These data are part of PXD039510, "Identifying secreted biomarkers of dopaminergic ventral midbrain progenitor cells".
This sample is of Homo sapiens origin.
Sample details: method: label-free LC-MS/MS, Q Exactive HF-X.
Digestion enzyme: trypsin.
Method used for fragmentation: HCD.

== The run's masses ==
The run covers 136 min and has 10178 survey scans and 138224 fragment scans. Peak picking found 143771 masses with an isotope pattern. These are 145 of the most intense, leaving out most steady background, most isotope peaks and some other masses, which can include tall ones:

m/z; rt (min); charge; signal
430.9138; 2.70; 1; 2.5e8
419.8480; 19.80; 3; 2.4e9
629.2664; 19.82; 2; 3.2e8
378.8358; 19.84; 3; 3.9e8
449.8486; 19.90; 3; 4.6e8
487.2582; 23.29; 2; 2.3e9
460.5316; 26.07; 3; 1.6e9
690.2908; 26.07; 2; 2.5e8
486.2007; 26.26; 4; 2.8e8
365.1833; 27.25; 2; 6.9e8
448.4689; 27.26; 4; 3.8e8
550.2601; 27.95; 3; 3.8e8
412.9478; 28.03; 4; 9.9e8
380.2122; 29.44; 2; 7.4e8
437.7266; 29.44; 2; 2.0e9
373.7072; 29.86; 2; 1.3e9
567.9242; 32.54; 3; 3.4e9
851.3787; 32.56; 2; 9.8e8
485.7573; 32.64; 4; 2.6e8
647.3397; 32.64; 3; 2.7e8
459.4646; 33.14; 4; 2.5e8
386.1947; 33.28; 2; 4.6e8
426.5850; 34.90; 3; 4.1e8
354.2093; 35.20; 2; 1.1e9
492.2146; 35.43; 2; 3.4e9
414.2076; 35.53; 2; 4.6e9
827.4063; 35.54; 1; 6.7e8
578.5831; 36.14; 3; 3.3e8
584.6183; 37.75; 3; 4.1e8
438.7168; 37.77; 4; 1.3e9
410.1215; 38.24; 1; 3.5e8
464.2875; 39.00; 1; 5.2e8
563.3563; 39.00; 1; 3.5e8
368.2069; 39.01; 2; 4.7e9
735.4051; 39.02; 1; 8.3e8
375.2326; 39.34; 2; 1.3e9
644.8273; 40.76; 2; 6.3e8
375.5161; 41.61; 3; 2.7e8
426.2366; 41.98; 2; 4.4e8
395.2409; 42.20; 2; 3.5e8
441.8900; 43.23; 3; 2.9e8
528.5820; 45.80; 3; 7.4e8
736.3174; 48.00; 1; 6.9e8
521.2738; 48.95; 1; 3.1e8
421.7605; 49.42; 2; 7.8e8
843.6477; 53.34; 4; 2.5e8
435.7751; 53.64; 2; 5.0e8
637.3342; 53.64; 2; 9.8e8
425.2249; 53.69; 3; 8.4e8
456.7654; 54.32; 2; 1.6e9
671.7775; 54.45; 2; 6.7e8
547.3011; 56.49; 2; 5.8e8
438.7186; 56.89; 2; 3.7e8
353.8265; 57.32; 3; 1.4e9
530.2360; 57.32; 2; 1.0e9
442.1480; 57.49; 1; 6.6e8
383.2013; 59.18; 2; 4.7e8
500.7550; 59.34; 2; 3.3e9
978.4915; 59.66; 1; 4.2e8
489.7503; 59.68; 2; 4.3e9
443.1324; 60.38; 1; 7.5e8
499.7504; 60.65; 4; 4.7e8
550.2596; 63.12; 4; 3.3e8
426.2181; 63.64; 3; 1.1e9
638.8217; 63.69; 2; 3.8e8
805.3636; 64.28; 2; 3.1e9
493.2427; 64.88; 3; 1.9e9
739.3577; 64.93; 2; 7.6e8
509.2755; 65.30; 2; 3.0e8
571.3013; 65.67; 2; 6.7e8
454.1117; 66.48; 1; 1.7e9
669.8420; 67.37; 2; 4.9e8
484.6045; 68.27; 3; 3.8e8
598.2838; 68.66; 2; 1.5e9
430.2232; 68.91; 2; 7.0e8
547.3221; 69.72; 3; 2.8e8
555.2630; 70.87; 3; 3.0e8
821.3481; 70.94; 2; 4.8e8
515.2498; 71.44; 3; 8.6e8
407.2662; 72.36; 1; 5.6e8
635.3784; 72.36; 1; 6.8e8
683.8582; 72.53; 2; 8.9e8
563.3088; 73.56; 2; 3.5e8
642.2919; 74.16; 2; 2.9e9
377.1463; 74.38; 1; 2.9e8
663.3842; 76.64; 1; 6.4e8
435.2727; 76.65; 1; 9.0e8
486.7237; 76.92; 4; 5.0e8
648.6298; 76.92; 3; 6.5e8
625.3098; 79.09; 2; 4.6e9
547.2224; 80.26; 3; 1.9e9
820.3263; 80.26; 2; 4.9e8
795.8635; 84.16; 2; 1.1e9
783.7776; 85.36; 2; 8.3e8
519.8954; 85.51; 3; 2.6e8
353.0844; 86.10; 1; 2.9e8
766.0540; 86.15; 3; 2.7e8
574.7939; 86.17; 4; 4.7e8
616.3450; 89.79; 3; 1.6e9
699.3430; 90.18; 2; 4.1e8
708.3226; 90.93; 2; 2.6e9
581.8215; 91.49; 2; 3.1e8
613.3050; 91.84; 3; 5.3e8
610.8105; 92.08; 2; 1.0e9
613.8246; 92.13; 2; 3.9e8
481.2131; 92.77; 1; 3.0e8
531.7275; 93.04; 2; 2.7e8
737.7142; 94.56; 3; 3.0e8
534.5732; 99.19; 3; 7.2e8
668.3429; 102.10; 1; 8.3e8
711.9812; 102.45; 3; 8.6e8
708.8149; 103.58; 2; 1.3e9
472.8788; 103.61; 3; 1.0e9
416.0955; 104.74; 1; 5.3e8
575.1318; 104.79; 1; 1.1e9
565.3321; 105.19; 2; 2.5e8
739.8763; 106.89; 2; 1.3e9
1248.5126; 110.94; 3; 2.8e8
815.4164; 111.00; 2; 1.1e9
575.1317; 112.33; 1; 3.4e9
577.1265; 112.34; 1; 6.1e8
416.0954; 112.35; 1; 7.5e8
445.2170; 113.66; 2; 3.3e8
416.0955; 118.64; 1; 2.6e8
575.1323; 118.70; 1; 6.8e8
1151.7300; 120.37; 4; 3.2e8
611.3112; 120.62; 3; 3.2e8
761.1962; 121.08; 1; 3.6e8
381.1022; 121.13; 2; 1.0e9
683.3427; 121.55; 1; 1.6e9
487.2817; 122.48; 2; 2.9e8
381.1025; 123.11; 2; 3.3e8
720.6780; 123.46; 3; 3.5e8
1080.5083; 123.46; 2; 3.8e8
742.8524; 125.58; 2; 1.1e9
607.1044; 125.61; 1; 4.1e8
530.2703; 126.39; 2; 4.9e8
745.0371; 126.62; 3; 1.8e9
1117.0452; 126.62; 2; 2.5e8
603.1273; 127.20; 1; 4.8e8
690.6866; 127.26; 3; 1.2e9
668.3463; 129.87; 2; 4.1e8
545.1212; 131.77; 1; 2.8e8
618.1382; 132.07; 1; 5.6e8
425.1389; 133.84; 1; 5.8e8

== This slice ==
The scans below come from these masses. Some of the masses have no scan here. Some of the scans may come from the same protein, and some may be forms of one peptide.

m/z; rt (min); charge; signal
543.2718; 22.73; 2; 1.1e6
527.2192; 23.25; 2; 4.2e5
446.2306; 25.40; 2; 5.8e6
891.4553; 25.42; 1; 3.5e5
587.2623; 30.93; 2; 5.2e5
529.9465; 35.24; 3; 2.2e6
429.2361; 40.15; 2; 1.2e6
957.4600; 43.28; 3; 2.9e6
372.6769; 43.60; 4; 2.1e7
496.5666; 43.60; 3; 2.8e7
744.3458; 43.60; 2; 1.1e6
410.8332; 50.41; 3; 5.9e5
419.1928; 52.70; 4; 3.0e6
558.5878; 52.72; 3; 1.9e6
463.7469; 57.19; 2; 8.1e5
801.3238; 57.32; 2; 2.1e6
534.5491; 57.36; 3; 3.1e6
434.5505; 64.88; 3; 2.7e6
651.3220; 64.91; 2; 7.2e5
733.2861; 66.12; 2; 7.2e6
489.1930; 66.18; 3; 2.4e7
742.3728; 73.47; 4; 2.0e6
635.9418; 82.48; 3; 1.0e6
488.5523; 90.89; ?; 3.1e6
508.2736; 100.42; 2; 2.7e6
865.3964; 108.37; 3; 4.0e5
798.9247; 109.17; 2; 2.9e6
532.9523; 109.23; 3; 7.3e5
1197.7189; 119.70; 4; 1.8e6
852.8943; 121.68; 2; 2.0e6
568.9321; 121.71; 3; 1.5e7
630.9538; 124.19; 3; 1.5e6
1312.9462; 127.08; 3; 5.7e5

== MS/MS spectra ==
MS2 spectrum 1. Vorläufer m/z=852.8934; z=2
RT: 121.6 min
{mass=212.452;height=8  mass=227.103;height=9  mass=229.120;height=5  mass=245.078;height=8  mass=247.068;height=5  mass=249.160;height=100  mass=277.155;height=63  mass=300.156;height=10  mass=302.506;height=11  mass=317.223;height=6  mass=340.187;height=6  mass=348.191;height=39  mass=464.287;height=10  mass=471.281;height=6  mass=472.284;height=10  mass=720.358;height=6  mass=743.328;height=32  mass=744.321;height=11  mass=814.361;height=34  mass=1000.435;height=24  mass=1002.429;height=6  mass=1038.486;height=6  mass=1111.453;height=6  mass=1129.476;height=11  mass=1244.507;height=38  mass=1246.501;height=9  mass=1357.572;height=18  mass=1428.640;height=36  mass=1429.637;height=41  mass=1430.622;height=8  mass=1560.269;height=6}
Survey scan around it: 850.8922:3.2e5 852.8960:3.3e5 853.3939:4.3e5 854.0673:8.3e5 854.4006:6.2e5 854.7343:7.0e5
Possible identities:
1. YIALDEWAGC[+119.0041]FGIK (0.90)
Source protein: SPARC (SPARC, P09486)
Labelled peaks: 317.223 = y3, 464.287 = y4, 743.328 = y6, 814.361 = y7, 1000.435 = y8, 1129.476 = y9, 1244.507 = y10, 1357.572 = y11, 1428.640 = y12, 277.155 = b2, 348.191 = b3, 1111.453 = y9-H2O, 249.160 = a2, 229.120 = internal LD, 245.078 = internal DE, 300.156 = internal ALD, 1429.637 = y12 13C

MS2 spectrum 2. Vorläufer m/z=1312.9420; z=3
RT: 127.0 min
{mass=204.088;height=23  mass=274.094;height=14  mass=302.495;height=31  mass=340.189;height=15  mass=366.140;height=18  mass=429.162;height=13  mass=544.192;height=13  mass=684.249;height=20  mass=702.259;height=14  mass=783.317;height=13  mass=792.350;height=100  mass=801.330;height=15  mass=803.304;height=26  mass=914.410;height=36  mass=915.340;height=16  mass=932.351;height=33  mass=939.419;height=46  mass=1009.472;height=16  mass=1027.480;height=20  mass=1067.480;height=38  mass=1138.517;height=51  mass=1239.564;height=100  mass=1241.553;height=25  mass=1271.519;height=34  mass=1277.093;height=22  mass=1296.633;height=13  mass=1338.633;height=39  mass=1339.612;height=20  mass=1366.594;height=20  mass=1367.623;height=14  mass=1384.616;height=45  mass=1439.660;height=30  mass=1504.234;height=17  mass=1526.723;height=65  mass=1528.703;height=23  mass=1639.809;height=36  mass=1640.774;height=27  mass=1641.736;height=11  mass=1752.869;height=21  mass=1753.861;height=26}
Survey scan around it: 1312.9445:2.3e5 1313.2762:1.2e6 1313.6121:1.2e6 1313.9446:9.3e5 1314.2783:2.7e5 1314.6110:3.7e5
Possible identities:
1. VTEDENDEPIEIPSEDDGTVLLSTVTAQFPGAC[+119.0041]GLR (0.35)
2. another sequence or form (0.65)
Source protein: TAR DNA-binding protein 43 (TARDBP, Q13148), if the peptide is right
Labelled peaks: 792.350 = y7, 939.419 = y8, 1067.480 = y9, 1138.517 = y10, 1239.564 = y11, 1338.633 = y12, 1526.723 = y14, 1639.809 = y15, 1752.869 = y16, 1277.093 = y24++, 803.304 = b7, 932.351 = b8, 1271.519 = b11, 1384.616 = b12, 1366.594 = b12-H2O, 340.189 = internal EPI, 429.162 = internal PSED, 544.192 = internal PSEDD, 1753.861 = y16 13C

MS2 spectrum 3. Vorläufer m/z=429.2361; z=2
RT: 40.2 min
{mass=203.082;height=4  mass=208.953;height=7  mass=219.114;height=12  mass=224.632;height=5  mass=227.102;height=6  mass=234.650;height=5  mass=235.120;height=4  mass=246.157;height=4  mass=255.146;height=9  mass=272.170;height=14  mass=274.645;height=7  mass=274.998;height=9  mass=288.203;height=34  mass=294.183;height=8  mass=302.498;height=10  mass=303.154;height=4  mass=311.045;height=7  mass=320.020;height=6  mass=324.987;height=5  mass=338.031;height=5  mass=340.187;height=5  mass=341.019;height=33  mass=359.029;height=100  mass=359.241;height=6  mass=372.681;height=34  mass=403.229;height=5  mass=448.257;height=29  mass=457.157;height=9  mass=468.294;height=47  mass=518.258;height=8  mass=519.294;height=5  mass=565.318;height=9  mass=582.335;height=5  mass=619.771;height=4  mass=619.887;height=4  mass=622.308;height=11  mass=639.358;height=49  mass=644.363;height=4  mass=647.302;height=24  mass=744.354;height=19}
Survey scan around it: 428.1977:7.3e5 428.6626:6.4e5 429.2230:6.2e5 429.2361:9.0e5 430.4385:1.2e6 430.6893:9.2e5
Possible identities:
1. AFGNPVPR (0.98)
Source protein: Contactin-2 (CNTN2, Q02246)
Labelled peaks: 272.170 = y2, 468.294 = y4, 234.650 = y4++, 582.335 = y5, 639.358 = y6, 219.114 = b2, 255.146 = y2-NH3, 294.183 = internal PVP

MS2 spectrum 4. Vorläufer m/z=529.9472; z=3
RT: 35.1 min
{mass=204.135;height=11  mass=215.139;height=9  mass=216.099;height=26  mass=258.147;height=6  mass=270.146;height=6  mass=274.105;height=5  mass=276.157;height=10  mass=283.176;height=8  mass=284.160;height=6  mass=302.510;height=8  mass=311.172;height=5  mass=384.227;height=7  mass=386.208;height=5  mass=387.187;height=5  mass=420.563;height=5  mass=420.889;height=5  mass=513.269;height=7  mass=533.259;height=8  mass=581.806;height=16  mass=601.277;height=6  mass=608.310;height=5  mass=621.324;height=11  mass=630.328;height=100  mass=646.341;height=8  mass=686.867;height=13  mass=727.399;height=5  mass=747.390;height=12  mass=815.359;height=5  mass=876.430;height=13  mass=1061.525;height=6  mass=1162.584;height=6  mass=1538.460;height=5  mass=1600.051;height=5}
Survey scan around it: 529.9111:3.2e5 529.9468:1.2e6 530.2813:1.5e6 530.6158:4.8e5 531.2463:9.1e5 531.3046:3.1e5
Possible identities:
1. NTLPTK[+57.0215]ETIEQEK (0.75)
2. another sequence or form (0.25)
Source protein: Thymosin beta-10 (TMSB10, P63313), if the peptide is right
Labelled peaks: 276.157 = y2, 533.259 = y4, 646.341 = y5, 747.390 = y6, 876.430 = y7, 1162.584 = y9, 581.806 = y9++, 630.328 = y10++, 686.867 = y11++, 216.099 = b2, 258.147 = y2-H2O, 386.208 = y3-H2O, 387.187 = y3-NH3, 621.324 = y10-H2O++, 311.172 = b3-H2O, 215.139 = internal TL, 384.227 = internal PTK[+57.0215], 513.269 = internal PTK[+57.0215]E, 727.399 = internal PTK[+57.0215]ETI

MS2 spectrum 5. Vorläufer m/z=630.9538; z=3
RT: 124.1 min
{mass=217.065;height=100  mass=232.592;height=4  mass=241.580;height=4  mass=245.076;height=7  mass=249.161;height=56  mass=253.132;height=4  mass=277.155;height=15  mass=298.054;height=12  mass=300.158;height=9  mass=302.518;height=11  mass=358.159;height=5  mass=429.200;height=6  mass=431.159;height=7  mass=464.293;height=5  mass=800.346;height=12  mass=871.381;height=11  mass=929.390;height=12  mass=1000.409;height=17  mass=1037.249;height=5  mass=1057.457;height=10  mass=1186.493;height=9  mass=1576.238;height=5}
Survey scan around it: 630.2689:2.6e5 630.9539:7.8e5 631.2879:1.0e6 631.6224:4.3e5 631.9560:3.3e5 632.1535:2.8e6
Possible identities:
1. YIALDEWAGC[+305.0682]FGIK (0.40)
2. another sequence or form (0.60)
Source protein: SPARC (SPARC, P09486), if the peptide is right
Labelled peaks: 464.293 = y4, 929.390 = y6, 1000.409 = y7, 1186.493 = y8, 277.155 = b2, 249.161 = a2, 300.158 = internal ALD, 358.159 = internal LDE, 429.200 = internal ALDE, 431.159 = internal DEW

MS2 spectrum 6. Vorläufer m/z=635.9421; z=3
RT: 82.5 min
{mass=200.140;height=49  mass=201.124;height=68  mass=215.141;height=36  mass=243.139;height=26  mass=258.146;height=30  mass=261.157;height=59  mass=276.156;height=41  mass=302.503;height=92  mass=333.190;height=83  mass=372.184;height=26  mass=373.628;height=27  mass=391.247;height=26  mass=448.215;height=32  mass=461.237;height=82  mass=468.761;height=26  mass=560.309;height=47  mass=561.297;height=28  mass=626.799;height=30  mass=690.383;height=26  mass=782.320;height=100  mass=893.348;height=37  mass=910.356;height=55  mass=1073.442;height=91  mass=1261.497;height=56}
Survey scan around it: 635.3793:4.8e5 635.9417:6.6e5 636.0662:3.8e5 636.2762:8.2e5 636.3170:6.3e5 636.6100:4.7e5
Possible identities:
1. LSLEDSGMYQC[+119.0041]VAENK (0.40)
2. another sequence or form (0.60)
Source protein: Contactin-2 (CNTN2, Q02246), if the peptide is right
Labelled peaks: 261.157 = y2, 461.237 = y4, 560.309 = y5, 782.320 = y6, 1073.442 = y8, 1261.497 = y10, 201.124 = b2, 893.348 = y7-NH3

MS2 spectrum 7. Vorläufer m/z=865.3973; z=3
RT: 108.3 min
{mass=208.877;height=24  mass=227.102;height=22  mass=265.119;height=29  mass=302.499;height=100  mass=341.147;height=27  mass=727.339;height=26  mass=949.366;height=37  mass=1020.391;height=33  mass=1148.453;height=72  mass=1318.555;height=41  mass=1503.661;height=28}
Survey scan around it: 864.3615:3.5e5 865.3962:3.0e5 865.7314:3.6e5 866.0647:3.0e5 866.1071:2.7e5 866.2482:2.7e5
Possible identities:
1. QAFTDVATGSLGQGLGAAC[+119.0041]GMAYTGK (0.40)
2. another sequence or form (0.60)
Source protein: Transketolase (TKT, P29401), if the peptide is right
Labelled peaks: 727.339 = y7, 949.366 = y8, 1020.391 = y9, 1148.453 = y11, 1318.555 = y13, 1503.661 = y15, 265.119 = internal YT

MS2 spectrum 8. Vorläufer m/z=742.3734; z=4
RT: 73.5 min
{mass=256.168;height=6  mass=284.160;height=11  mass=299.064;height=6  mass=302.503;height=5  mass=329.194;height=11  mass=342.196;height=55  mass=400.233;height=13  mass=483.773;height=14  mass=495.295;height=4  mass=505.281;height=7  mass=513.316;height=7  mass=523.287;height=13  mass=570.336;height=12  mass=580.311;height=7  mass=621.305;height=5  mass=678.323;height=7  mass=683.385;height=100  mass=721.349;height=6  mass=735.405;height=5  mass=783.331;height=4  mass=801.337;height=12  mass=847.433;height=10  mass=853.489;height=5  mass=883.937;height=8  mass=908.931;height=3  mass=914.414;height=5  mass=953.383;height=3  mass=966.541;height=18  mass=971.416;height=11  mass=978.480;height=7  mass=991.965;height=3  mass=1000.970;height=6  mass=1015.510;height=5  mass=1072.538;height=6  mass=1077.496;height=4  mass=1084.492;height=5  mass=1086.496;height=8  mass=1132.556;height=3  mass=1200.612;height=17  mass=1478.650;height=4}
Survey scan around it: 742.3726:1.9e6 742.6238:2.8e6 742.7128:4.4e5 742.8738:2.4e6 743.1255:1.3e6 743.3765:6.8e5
Possible identities: no confident match

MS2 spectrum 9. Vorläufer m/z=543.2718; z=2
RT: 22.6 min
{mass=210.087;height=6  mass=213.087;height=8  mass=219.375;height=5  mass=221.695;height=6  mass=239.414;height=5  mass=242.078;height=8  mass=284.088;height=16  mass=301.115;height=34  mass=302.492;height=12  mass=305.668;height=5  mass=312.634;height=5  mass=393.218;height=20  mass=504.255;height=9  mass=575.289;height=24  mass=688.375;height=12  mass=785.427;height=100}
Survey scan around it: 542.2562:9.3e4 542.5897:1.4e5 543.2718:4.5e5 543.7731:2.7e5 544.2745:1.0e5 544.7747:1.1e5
Possible identities:
1. NGEPLASQNR (0.90)
Source protein: Contactin-2 (CNTN2, Q02246)
Labelled peaks: 504.255 = y4, 575.289 = y5, 688.375 = y6, 785.427 = y7, 393.218 = y7++, 301.115 = b3, 284.088 = b3-NH3

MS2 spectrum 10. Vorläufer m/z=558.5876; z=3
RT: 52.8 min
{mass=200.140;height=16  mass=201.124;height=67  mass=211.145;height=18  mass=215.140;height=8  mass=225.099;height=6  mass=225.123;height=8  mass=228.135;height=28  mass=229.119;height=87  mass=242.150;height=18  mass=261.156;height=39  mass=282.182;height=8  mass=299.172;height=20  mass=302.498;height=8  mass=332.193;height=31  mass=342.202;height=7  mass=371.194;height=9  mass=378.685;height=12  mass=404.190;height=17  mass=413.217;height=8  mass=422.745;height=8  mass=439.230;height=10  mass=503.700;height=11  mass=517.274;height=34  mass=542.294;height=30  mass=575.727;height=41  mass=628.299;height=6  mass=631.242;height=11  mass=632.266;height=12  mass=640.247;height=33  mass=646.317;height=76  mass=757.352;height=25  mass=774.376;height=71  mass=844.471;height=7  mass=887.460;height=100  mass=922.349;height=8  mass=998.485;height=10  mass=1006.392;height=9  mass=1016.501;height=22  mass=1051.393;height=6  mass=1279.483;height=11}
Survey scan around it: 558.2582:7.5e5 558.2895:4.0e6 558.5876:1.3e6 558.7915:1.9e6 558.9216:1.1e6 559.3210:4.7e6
Possible identities:
1. APLIPMEHC[+305.0682]TTR (0.35)
2. another sequence or form (0.65)
Source protein: SPARC (SPARC, P09486), if the peptide is right
Labelled peaks: 922.349 = y5, 1051.393 = y6, 1279.483 = y8, 640.247 = y8++, 282.182 = b3, 631.242 = y8-H2O++

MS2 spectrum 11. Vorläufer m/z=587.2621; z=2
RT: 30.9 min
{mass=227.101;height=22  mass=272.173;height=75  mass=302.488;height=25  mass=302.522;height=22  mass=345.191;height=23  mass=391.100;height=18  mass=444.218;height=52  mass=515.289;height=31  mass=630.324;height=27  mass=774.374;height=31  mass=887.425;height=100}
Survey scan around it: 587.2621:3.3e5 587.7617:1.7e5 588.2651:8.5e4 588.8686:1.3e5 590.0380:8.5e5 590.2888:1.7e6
Possible identities:
1. [+42.0106]-M[+15.9949]PEQDKDPR (0.45)
2. another sequence or form (0.55)
Source protein: Putative POM121-like protein 1 (POM121L1P, Q3SYA9) (or a close relative), if the peptide is right
Labelled peaks: 272.173 = y2, 630.324 = y5, 887.425 = y7, 444.218 = y7++

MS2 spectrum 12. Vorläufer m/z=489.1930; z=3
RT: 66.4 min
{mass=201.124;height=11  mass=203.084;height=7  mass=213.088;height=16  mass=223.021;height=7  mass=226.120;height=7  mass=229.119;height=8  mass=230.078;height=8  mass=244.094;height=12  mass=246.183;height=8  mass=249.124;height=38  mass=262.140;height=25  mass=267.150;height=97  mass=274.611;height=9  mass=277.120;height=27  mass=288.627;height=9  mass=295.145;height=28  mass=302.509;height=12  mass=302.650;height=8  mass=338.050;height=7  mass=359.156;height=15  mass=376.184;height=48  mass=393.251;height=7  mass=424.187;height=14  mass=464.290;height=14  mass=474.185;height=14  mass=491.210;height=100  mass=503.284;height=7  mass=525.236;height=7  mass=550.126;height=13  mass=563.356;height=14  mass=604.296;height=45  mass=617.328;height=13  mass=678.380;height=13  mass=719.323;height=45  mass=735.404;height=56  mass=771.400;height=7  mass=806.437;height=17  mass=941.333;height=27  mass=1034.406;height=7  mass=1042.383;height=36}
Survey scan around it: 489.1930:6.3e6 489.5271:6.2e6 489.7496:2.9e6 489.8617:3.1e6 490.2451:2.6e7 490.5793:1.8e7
Possible identities:
1. FFETC[+119.0041]DLDNDK (0.90)
Source protein: SPARC (SPARC, P09486)
Labelled peaks: 262.140 = y2, 376.184 = y3, 491.210 = y4, 604.296 = y5, 302.650 = y5++, 719.323 = y6, 941.333 = y7, 1042.383 = y8, 295.145 = b2, 424.187 = b3, 525.236 = b4, 359.156 = y3-NH3, 474.185 = y4-NH3, 267.150 = a2, 201.124 = internal DL-CO, 229.119 = internal DL, 230.078 = internal DN, 249.124 = internal FE-CO, 277.120 = internal FE, 338.050 = internal C[+119.0041]D

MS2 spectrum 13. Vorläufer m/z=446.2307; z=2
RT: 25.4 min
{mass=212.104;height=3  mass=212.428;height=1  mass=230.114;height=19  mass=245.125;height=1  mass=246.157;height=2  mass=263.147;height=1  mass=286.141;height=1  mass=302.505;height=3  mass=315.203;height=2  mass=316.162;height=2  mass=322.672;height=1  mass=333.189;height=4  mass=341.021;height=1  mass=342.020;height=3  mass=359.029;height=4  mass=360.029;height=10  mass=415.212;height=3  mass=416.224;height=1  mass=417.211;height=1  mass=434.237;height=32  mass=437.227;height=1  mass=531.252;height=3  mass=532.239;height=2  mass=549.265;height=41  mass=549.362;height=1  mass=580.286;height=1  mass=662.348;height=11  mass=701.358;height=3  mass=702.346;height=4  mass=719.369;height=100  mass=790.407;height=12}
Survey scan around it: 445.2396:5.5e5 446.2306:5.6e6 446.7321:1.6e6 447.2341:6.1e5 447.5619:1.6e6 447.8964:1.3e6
Possible identities:
1. TAGLDTSAR (0.99)
Source protein: Contactin-2 (CNTN2, Q02246)
Labelled peaks: 246.157 = y2, 333.189 = y3, 434.237 = y4, 549.265 = y5, 662.348 = y6, 719.369 = y7, 790.407 = y8, 230.114 = b3, 316.162 = y3-NH3, 416.224 = y4-H2O, 417.211 = y4-NH3, 531.252 = y5-H2O, 532.239 = y5-NH3, 322.672 = y6-H2O++, 701.358 = y7-H2O, 702.346 = y7-NH3, 212.104 = b3-H2O, 437.227 = prec-H2O++, 286.141 = internal GLD

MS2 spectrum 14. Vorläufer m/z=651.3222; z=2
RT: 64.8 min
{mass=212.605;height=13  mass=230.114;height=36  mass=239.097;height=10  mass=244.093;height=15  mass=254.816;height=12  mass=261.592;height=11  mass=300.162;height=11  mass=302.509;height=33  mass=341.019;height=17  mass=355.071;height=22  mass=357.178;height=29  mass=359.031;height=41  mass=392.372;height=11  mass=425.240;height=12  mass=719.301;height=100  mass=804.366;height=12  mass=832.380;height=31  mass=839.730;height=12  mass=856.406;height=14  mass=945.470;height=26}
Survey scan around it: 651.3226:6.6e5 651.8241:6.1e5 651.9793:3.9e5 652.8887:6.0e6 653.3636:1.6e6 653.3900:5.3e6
Possible identities:
1. GGEILIPC[+119.0041]QPR (0.35)
2. another sequence or form (0.65)
Source protein: Contactin-2 (CNTN2, Q02246), if the peptide is right
Labelled peaks: 719.301 = y5, 832.380 = y6, 945.470 = y7, 244.093 = b3, 357.178 = b4

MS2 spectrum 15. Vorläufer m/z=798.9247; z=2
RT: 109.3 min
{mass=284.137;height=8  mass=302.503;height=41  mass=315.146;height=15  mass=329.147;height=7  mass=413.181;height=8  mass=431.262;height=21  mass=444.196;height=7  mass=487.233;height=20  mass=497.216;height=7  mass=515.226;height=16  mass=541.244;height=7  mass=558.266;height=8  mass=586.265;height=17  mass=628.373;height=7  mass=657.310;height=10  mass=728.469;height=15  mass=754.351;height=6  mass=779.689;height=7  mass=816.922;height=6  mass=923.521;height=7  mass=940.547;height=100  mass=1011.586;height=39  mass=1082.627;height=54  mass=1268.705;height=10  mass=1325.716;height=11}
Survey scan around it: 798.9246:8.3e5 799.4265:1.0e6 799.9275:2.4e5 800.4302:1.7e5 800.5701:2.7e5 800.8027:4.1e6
Possible identities:
1. AAEGWAAPDALLGQVK (0.99)
Source protein: Neurogenic locus notch homolog protein 1 (NOTCH1, P46531)
Labelled peaks: 431.262 = y4, 728.469 = y7, 940.547 = y9, 1011.586 = y10, 1082.627 = y11, 1268.705 = y12, 1325.716 = y13, 329.147 = b4, 515.226 = b5, 586.265 = b6, 754.351 = b8, 923.521 = y9-NH3, 497.216 = b5-H2O, 487.233 = a5, 558.266 = a6, 315.146 = internal GWA

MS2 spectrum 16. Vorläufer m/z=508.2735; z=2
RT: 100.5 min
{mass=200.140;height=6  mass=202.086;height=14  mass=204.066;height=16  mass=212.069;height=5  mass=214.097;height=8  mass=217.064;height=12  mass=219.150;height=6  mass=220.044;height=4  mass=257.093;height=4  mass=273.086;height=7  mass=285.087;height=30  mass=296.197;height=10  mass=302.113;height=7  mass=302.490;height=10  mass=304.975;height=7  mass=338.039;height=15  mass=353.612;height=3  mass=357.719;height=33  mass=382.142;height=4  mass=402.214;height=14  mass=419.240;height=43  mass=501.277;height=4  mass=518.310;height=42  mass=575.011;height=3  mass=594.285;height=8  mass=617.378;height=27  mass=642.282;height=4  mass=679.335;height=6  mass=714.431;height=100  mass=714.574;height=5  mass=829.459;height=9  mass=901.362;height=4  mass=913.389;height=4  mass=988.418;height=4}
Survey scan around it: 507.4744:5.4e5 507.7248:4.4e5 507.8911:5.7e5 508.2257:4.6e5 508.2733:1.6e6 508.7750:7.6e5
Possible identities:
1. WDPVVPFR (0.99)
Source protein: Contactin-2 (CNTN2, Q02246)
Labelled peaks: 419.240 = y3, 518.310 = y4, 617.378 = y5, 714.431 = y6, 357.719 = y6++, 829.459 = y7, 302.113 = b2, 402.214 = y3-NH3, 296.197 = internal PVV

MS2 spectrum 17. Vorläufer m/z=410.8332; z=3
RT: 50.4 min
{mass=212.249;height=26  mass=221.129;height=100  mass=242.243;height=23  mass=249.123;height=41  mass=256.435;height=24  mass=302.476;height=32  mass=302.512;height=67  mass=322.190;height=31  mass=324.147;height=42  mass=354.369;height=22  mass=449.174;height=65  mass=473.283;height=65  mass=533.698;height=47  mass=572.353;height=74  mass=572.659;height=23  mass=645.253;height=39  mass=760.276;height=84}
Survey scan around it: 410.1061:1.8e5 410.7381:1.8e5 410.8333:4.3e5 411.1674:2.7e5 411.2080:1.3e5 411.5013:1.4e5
Possible identities:
1. FWHDTC[+119.0041]FR (0.85)
2. another sequence or form (0.15)
Source protein: Isoform 1 of Four and a half LIM domains protein 1 (FHL1, Q13642-1) (or a close relative)
Labelled peaks: 322.190 = y2, 645.253 = y4, 760.276 = y5, 449.174 = y6++, 533.698 = y7-NH3++

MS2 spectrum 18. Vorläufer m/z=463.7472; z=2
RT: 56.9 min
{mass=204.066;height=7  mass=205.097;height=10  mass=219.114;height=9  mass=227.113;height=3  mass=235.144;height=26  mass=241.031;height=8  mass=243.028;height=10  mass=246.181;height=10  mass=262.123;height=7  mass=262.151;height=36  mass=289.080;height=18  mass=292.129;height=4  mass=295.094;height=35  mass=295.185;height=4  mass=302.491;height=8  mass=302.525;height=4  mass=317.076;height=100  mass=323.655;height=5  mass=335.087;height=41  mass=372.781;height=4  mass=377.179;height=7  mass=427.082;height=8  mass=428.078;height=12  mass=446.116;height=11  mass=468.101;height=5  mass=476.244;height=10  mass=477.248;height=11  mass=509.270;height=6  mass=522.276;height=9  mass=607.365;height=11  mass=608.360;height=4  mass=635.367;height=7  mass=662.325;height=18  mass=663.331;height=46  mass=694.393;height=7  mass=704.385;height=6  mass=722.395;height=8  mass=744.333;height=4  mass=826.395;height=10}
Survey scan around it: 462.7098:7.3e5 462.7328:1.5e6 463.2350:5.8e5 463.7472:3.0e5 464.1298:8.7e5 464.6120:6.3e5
Possible identities:
1. RPPGNISW (0.45)
2. another sequence or form (0.55)
Source protein: Contactin-2 (CNTN2, Q02246), if the peptide is right
Labelled peaks: 205.097 = y1, 292.129 = y2, 522.276 = b5, 635.367 = b6, 722.395 = b7, 704.385 = b7-H2O, 607.365 = a6

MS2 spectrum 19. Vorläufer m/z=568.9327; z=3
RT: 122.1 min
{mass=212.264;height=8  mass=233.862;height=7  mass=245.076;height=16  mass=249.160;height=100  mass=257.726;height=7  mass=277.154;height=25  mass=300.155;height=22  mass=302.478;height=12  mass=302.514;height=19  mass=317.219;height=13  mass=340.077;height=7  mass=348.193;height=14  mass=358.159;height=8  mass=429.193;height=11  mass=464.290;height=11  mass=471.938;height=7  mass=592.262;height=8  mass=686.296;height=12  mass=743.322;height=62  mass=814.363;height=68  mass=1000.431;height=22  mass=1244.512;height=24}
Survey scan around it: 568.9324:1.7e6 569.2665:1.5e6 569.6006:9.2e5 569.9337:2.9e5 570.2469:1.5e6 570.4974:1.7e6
Same neutral mass as scan 1, in a different charge state and at about the same time. The peaks in common include scan 1's b2, b3, y3, y4, y6, y7, y8 and y10.
Possible identities:
1. YIALDEWAGC[+119.0041]FGIK (0.90)
Source protein: SPARC (SPARC, P09486)
Labelled peaks: 317.219 = y3, 464.290 = y4, 686.296 = y5, 743.322 = y6, 814.363 = y7, 1000.431 = y8, 1244.512 = y10, 277.154 = b2, 348.193 = b3, 249.160 = a2, 245.076 = internal DE, 300.155 = internal ALD

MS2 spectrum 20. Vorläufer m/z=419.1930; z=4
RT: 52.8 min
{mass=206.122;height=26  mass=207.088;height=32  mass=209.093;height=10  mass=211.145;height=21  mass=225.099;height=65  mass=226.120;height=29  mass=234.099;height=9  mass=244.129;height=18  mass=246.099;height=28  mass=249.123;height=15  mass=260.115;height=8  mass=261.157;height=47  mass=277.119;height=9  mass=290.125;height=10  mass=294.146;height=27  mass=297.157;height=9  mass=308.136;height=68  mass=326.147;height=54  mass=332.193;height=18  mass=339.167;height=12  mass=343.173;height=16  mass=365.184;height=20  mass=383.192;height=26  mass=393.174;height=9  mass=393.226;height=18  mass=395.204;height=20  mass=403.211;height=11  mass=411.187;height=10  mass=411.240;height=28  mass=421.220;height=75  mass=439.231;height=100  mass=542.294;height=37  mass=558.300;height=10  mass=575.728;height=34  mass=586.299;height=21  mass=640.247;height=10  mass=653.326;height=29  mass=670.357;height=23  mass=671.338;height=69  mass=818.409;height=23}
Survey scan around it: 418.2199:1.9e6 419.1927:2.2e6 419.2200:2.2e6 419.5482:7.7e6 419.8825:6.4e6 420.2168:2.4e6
Possible identities:
1. APLIPMEHC[+305.0682]TTR (0.30)
2. another sequence or form (0.70)
Source protein: SPARC (SPARC, P09486), if the peptide is right
Labelled peaks: 640.247 = y8++

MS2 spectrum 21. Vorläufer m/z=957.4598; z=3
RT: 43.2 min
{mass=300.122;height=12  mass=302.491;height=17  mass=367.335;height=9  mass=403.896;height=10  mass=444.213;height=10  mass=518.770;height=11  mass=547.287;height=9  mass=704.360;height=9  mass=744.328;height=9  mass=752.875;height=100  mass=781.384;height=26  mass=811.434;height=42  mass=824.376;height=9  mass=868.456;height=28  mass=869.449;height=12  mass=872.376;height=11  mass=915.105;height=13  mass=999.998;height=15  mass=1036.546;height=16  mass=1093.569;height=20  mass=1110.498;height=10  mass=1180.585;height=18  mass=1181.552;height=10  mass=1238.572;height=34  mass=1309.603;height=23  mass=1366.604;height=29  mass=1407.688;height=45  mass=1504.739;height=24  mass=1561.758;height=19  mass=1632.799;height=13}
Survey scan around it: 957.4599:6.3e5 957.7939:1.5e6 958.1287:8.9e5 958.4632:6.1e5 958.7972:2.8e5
Possible identities:
1. GAP[+15.9949]GEKGEGGP[+15.9949]P[+15.9949]GVAGPP[+15.9949]GGSGPAGP[+15.9949]P[+15.9949]GPQGVK (0.15)
2. GAP[+15.9949]GEKGEGGP[+15.9949]P[+15.9949]GVAGPP[+15.9949]GGSGPAGPP[+15.9949]GP[+15.9949]QGVK (0.15)
3. another sequence or form (0.70)
Source protein: Collagen alpha-1(III) chain (COL3A1, P02461), if the peptide is right
Labelled peaks (best match): 811.434 = y8, 868.456 = y9, 1036.546 = y11, 518.770 = y11++, 1093.569 = y12, 547.287 = y12++, 1180.585 = y13, 1407.688 = y16, 1504.739 = y17, 752.875 = y17++, 1561.758 = y18, 781.384 = y18++, 1632.799 = y19, 1238.572 = b14, 1309.603 = b15, 1366.604 = b16, 300.122 = internal P[+15.9949]GE

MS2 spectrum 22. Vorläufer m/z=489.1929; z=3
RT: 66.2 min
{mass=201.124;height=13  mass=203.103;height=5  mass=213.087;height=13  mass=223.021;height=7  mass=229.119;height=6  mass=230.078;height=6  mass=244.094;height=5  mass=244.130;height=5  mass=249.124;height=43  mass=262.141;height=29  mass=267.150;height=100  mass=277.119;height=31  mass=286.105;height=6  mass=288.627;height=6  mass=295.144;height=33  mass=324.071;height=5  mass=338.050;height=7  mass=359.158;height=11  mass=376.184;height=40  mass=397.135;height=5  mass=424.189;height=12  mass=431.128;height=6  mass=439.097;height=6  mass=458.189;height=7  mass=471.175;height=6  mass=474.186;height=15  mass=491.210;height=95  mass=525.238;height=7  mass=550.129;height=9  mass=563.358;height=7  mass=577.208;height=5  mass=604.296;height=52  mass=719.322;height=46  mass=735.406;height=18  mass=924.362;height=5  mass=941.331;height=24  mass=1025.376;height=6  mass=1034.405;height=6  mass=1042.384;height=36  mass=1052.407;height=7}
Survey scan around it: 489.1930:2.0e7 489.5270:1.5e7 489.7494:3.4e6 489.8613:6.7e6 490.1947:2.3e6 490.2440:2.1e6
Same precursor as scan 12 and at about the same time. Shared peaks include that scan's b4, y2, y3, y4, y5, y6, y7 and y8.
Possible identities:
1. FFETC[+119.0041]DLDNDK (0.90)
Source protein: SPARC (SPARC, P09486)
Labelled peaks: 262.141 = y2, 376.184 = y3, 491.210 = y4, 604.296 = y5, 719.322 = y6, 941.331 = y7, 471.175 = y7++, 1042.384 = y8, 295.144 = b2, 424.189 = b3, 525.238 = b4, 244.130 = y2-H2O, 359.158 = y3-NH3, 474.186 = y4-NH3, 577.208 = y9-H2O++, 267.150 = a2, 201.124 = internal DL-CO, 229.119 = internal DL, 230.078 = internal DN, 249.124 = internal FE-CO, 277.119 = internal FE, 324.071 = internal TC[+119.0041], 338.050 = internal C[+119.0041]D, 439.097 = internal TC[+119.0041]D, 458.189 = internal DLDN

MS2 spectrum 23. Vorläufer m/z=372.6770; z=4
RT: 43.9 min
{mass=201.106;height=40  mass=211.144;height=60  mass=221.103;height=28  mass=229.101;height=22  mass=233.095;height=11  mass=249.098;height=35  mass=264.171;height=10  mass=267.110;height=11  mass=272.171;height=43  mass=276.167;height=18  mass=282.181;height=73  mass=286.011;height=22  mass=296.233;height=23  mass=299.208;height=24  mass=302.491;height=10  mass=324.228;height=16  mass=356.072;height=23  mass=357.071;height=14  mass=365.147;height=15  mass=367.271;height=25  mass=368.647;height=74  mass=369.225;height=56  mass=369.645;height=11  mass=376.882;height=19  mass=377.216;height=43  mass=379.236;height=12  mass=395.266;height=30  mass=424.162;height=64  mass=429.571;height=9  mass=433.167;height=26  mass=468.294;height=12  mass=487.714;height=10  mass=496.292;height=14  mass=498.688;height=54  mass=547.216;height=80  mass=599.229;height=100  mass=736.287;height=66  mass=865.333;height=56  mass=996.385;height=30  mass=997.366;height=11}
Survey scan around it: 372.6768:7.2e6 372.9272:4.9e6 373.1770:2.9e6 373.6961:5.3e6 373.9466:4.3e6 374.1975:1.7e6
Possible identities:
1. APLIPMEHC[+119.0041]TTR (0.90)
Source protein: SPARC (SPARC, P09486)
Labelled peaks: 276.167 = y2, 377.216 = y3, 599.229 = y4, 736.287 = y5, 368.647 = y5++, 865.333 = y6, 433.167 = y6++, 498.688 = y7++, 547.216 = y8++, 365.147 = y8+++, 282.181 = b3, 395.266 = b4, 424.162 = y6-H2O++, 264.171 = b3-H2O, 367.271 = a4, 201.106 = internal PM-CO, 211.144 = internal PL, 229.101 = internal PM, 249.098 = internal EH-H2O, 267.110 = internal EH, 324.228 = internal PLI

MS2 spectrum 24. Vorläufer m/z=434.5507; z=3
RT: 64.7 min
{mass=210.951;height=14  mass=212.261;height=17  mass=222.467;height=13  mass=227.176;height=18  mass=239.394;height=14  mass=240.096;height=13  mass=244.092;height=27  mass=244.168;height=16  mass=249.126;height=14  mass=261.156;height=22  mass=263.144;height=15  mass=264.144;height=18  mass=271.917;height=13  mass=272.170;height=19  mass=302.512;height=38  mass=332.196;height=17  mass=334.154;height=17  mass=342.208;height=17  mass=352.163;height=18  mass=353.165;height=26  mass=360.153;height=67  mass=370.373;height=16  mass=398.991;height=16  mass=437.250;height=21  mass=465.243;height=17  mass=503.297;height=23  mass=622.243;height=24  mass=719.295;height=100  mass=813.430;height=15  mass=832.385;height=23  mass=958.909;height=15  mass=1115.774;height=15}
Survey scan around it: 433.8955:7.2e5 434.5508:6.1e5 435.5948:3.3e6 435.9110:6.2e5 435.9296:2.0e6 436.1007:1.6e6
Possible identities:
1. GGEILIPC[+119.0041]QPR (0.90)
Source protein: Contactin-2 (CNTN2, Q02246)
Labelled peaks: 272.170 = y2, 622.243 = y4, 719.295 = y5, 360.153 = y5++, 832.385 = y6, 244.092 = b3

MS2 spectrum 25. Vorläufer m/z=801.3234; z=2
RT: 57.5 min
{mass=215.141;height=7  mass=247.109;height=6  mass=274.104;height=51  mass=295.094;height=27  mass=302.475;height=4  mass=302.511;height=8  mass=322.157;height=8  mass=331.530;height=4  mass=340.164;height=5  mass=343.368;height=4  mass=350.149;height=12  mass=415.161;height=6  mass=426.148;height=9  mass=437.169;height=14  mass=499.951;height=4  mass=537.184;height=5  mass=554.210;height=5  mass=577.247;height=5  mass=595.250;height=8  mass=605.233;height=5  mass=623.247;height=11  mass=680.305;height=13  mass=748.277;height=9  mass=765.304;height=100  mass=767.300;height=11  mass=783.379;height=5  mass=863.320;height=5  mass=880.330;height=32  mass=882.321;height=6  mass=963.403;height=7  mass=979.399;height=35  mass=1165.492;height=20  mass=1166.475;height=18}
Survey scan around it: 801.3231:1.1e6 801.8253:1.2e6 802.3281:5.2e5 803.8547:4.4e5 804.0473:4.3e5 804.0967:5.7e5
Possible identities:
1. SGEYWVDPNQGC[+119.0041]K (0.90)
Source protein: Collagen alpha-1(III) chain (COL3A1, P02461)
Labelled peaks: 426.148 = y3, 554.210 = y4, 765.304 = y6, 880.330 = y7, 979.399 = y8, 274.104 = b3, 437.169 = b4, 623.247 = b5, 537.184 = y4-NH3, 748.277 = y6-NH3, 605.233 = b5-H2O, 595.250 = a5, 322.157 = internal YW-CO, 340.164 = internal PNQ, 350.149 = internal YW

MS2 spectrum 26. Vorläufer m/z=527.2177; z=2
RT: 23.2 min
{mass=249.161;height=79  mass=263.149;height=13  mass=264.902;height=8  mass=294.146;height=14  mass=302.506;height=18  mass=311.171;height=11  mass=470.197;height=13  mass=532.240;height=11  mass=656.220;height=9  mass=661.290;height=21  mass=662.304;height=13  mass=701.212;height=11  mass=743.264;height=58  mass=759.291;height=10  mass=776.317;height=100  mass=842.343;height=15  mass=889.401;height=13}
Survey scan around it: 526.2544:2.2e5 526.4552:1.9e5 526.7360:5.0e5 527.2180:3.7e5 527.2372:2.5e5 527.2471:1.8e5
Possible identities:
1. NPVSQC[+119.0041]MR (0.85)
2. another sequence or form (0.15)
Source protein: TAR DNA-binding protein 43 (TARDBP, Q13148)
Labelled peaks: 743.264 = y5, 842.343 = y6, 470.197 = y7++, 311.171 = b3, 294.146 = b3-NH3

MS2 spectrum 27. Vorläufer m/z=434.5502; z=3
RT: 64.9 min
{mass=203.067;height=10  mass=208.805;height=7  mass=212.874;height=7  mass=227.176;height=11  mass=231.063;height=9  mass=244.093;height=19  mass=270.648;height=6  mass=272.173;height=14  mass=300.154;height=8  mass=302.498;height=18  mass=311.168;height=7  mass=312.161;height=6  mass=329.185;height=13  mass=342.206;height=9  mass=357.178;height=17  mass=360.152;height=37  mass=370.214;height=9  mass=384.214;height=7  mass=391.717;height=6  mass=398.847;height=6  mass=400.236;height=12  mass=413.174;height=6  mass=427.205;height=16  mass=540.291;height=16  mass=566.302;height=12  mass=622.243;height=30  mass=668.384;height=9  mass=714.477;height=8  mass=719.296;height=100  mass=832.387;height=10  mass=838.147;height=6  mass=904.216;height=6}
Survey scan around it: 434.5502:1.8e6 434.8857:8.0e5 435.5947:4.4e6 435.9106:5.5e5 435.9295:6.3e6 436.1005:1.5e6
Same precursor as scan 24 and at about the same time. The peaks in common include that scan's b3, y2, y4, y5, y5++ and y6.
Possible identities:
1. GGEILIPC[+119.0041]QPR (0.90)
Source protein: Contactin-2 (CNTN2, Q02246)
Labelled peaks: 272.173 = y2, 400.236 = y3, 622.243 = y4, 719.296 = y5, 360.152 = y5++, 832.387 = y6, 244.093 = b3, 357.178 = b4, 329.185 = a4, 227.176 = internal IL, 300.154 = internal GEI

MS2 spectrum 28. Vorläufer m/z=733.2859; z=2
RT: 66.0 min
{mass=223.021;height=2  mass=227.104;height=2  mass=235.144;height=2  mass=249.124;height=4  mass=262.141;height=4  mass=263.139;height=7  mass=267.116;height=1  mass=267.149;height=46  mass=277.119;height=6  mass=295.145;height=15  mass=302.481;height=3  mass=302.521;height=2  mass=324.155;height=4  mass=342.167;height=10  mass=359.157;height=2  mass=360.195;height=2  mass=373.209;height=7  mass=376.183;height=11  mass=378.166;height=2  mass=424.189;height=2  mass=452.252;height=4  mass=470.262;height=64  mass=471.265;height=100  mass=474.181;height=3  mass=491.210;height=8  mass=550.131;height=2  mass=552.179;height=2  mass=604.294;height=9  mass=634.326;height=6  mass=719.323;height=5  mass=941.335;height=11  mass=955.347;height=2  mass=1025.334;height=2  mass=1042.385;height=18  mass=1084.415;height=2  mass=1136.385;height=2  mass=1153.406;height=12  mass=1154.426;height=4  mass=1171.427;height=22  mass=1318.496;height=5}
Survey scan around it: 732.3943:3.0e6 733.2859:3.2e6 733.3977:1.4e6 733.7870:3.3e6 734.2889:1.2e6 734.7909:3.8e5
The same neutral mass as scan 12, at another charge and at about the same time. Shared peaks include that scan's b3, y2, y3, y4, y5, y6, y7 and y8.
Possible identities:
1. FFETC[+119.0041]DLDNDK (0.90)
Source protein: SPARC (SPARC, P09486)
Labelled peaks: 262.141 = y2, 376.183 = y3, 491.210 = y4, 604.294 = y5, 719.323 = y6, 941.335 = y7, 1042.385 = y8, 1171.427 = y9, 1318.496 = y10, 295.145 = b2, 424.189 = b3, 359.157 = y3-NH3, 474.181 = y4-NH3, 1153.406 = y9-H2O, 267.149 = a2, 249.124 = internal FE-CO, 277.119 = internal FE, 378.166 = internal FET, 552.179 = internal TC[+119.0041]DL

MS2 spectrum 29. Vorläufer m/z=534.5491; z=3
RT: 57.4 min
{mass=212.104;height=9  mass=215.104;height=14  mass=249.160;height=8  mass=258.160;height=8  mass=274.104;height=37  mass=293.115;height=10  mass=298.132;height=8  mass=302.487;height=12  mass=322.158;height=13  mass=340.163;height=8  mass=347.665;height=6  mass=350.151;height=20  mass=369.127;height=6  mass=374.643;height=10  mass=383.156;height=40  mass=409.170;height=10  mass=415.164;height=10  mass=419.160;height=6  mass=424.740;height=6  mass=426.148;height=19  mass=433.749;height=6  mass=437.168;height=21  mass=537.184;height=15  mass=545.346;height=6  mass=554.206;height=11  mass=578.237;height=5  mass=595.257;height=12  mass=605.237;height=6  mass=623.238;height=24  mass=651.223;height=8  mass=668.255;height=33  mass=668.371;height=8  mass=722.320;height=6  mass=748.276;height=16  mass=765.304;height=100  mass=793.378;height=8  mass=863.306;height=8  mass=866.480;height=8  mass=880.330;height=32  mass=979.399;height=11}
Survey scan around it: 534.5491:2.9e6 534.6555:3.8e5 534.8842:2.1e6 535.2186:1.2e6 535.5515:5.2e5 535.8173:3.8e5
Same neutral mass as scan 25, at another charge and at about the same time. Shared peaks include scan 25's b3, b4, y3, y4, y6, y7 and y8.
Possible identities:
1. SGEYWVDPNQGC[+119.0041]K (0.90)
Source protein: Collagen alpha-1(III) chain (COL3A1, P02461)
Labelled peaks: 369.127 = y2, 426.148 = y3, 554.206 = y4, 668.255 = y5, 765.304 = y6, 383.156 = y6++, 880.330 = y7, 979.399 = y8, 274.104 = b3, 437.168 = b4, 722.320 = b6, 537.184 = y4-NH3, 651.223 = y5-NH3, 748.276 = y6-NH3, 374.643 = y6-NH3++, 863.306 = y7-NH3, 419.160 = b4-H2O, 605.237 = b5-H2O, 409.170 = a4, 212.104 = internal PN, 215.104 = internal VD, 293.115 = internal EY, 322.158 = internal YW-CO, 340.163 = internal PNQ, 350.151 = internal YW

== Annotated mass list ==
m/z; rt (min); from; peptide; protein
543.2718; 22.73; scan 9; NGEPLASQNR; CNTN2
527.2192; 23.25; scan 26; NPVSQC[+119.0041]MR; TARDBP
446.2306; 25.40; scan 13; TAGLDTSAR; CNTN2
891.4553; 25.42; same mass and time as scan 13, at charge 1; TAGLDTSAR; CNTN2
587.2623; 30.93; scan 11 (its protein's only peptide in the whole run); [+42.0106]-M[+15.9949]PEQDKDPR (only a guess); POM121L1P (or a close relative), if the peptide is right (rests on one peptide)
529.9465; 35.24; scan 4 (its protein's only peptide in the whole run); NTLPTK[+57.0215]ETIEQEK (uncertain); TMSB10, if the peptide is right (rests on one peptide)
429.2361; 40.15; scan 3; AFGNPVPR; CNTN2
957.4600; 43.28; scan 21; GAP[+15.9949]GEKGEGGP[+15.9949]P[+15.9949]GVAGPP[+15.9949]GGSGPAGP[+15.9949]P[+15.9949]GPQGVK (only a guess); COL3A1, if the peptide is right
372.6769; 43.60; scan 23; APLIPMEHC[+119.0041]TTR; SPARC
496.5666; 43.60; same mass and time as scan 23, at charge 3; APLIPMEHC[+119.0041]TTR; SPARC
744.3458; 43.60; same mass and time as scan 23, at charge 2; APLIPMEHC[+119.0041]TTR; SPARC
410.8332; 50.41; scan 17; FWHDTC[+119.0041]FR; FHL1 (or a close relative)
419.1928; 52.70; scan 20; APLIPMEHC[+305.0682]TTR (only a guess); SPARC, if the peptide is right
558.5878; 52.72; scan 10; APLIPMEHC[+305.0682]TTR (only a guess); SPARC, if the peptide is right
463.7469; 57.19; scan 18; RPPGNISW (only a guess); CNTN2, if the peptide is right
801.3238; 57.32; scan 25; SGEYWVDPNQGC[+119.0041]K; COL3A1
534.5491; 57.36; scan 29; SGEYWVDPNQGC[+119.0041]K; COL3A1
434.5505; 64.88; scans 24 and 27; GGEILIPC[+119.0041]QPR; CNTN2
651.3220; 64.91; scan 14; GGEILIPC[+119.0041]QPR (only a guess); CNTN2, if the peptide is right
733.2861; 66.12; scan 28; FFETC[+119.0041]DLDNDK; SPARC
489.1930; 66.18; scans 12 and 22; FFETC[+119.0041]DLDNDK; SPARC
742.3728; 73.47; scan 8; unknown; -
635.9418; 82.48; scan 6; LSLEDSGMYQC[+119.0041]VAENK (only a guess); CNTN2, if the peptide is right
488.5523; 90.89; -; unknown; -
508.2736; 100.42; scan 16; WDPVVPFR; CNTN2
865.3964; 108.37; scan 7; QAFTDVATGSLGQGLGAAC[+119.0041]GMAYTGK (only a guess); TKT, if the peptide is right
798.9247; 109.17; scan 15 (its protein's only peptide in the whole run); AAEGWAAPDALLGQVK; NOTCH1 (rests on one peptide)
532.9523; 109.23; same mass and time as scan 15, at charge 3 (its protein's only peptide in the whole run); AAEGWAAPDALLGQVK; NOTCH1 (rests on one peptide)
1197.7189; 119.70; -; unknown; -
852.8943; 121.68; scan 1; YIALDEWAGC[+119.0041]FGIK; SPARC
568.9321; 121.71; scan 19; YIALDEWAGC[+119.0041]FGIK; SPARC
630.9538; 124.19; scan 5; YIALDEWAGC[+305.0682]FGIK (only a guess); SPARC, if the peptide is right
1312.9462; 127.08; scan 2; VTEDENDEPIEIPSEDDGTVLLSTVTAQFPGAC[+119.0041]GLR (only a guess); TARDBP, if the peptide is right

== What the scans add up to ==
- Scans 1, 12, 19, 22, 23 and 28: 3 peptides of SPARC (SPARC, P09486). These scans cover residues 257-293 of its 303 residues. Scans 5, 10 and 20 may belong here too.
- Scans 3, 9, 13, 16, 24 and 27: 5 peptides of Contactin-2 (CNTN2, Q02246). These scans cover residues 263-270, 363-372, 433-443, 866-874 and 932-939 of its 1040 residues. Scans 6, 14 and 18 may belong here too.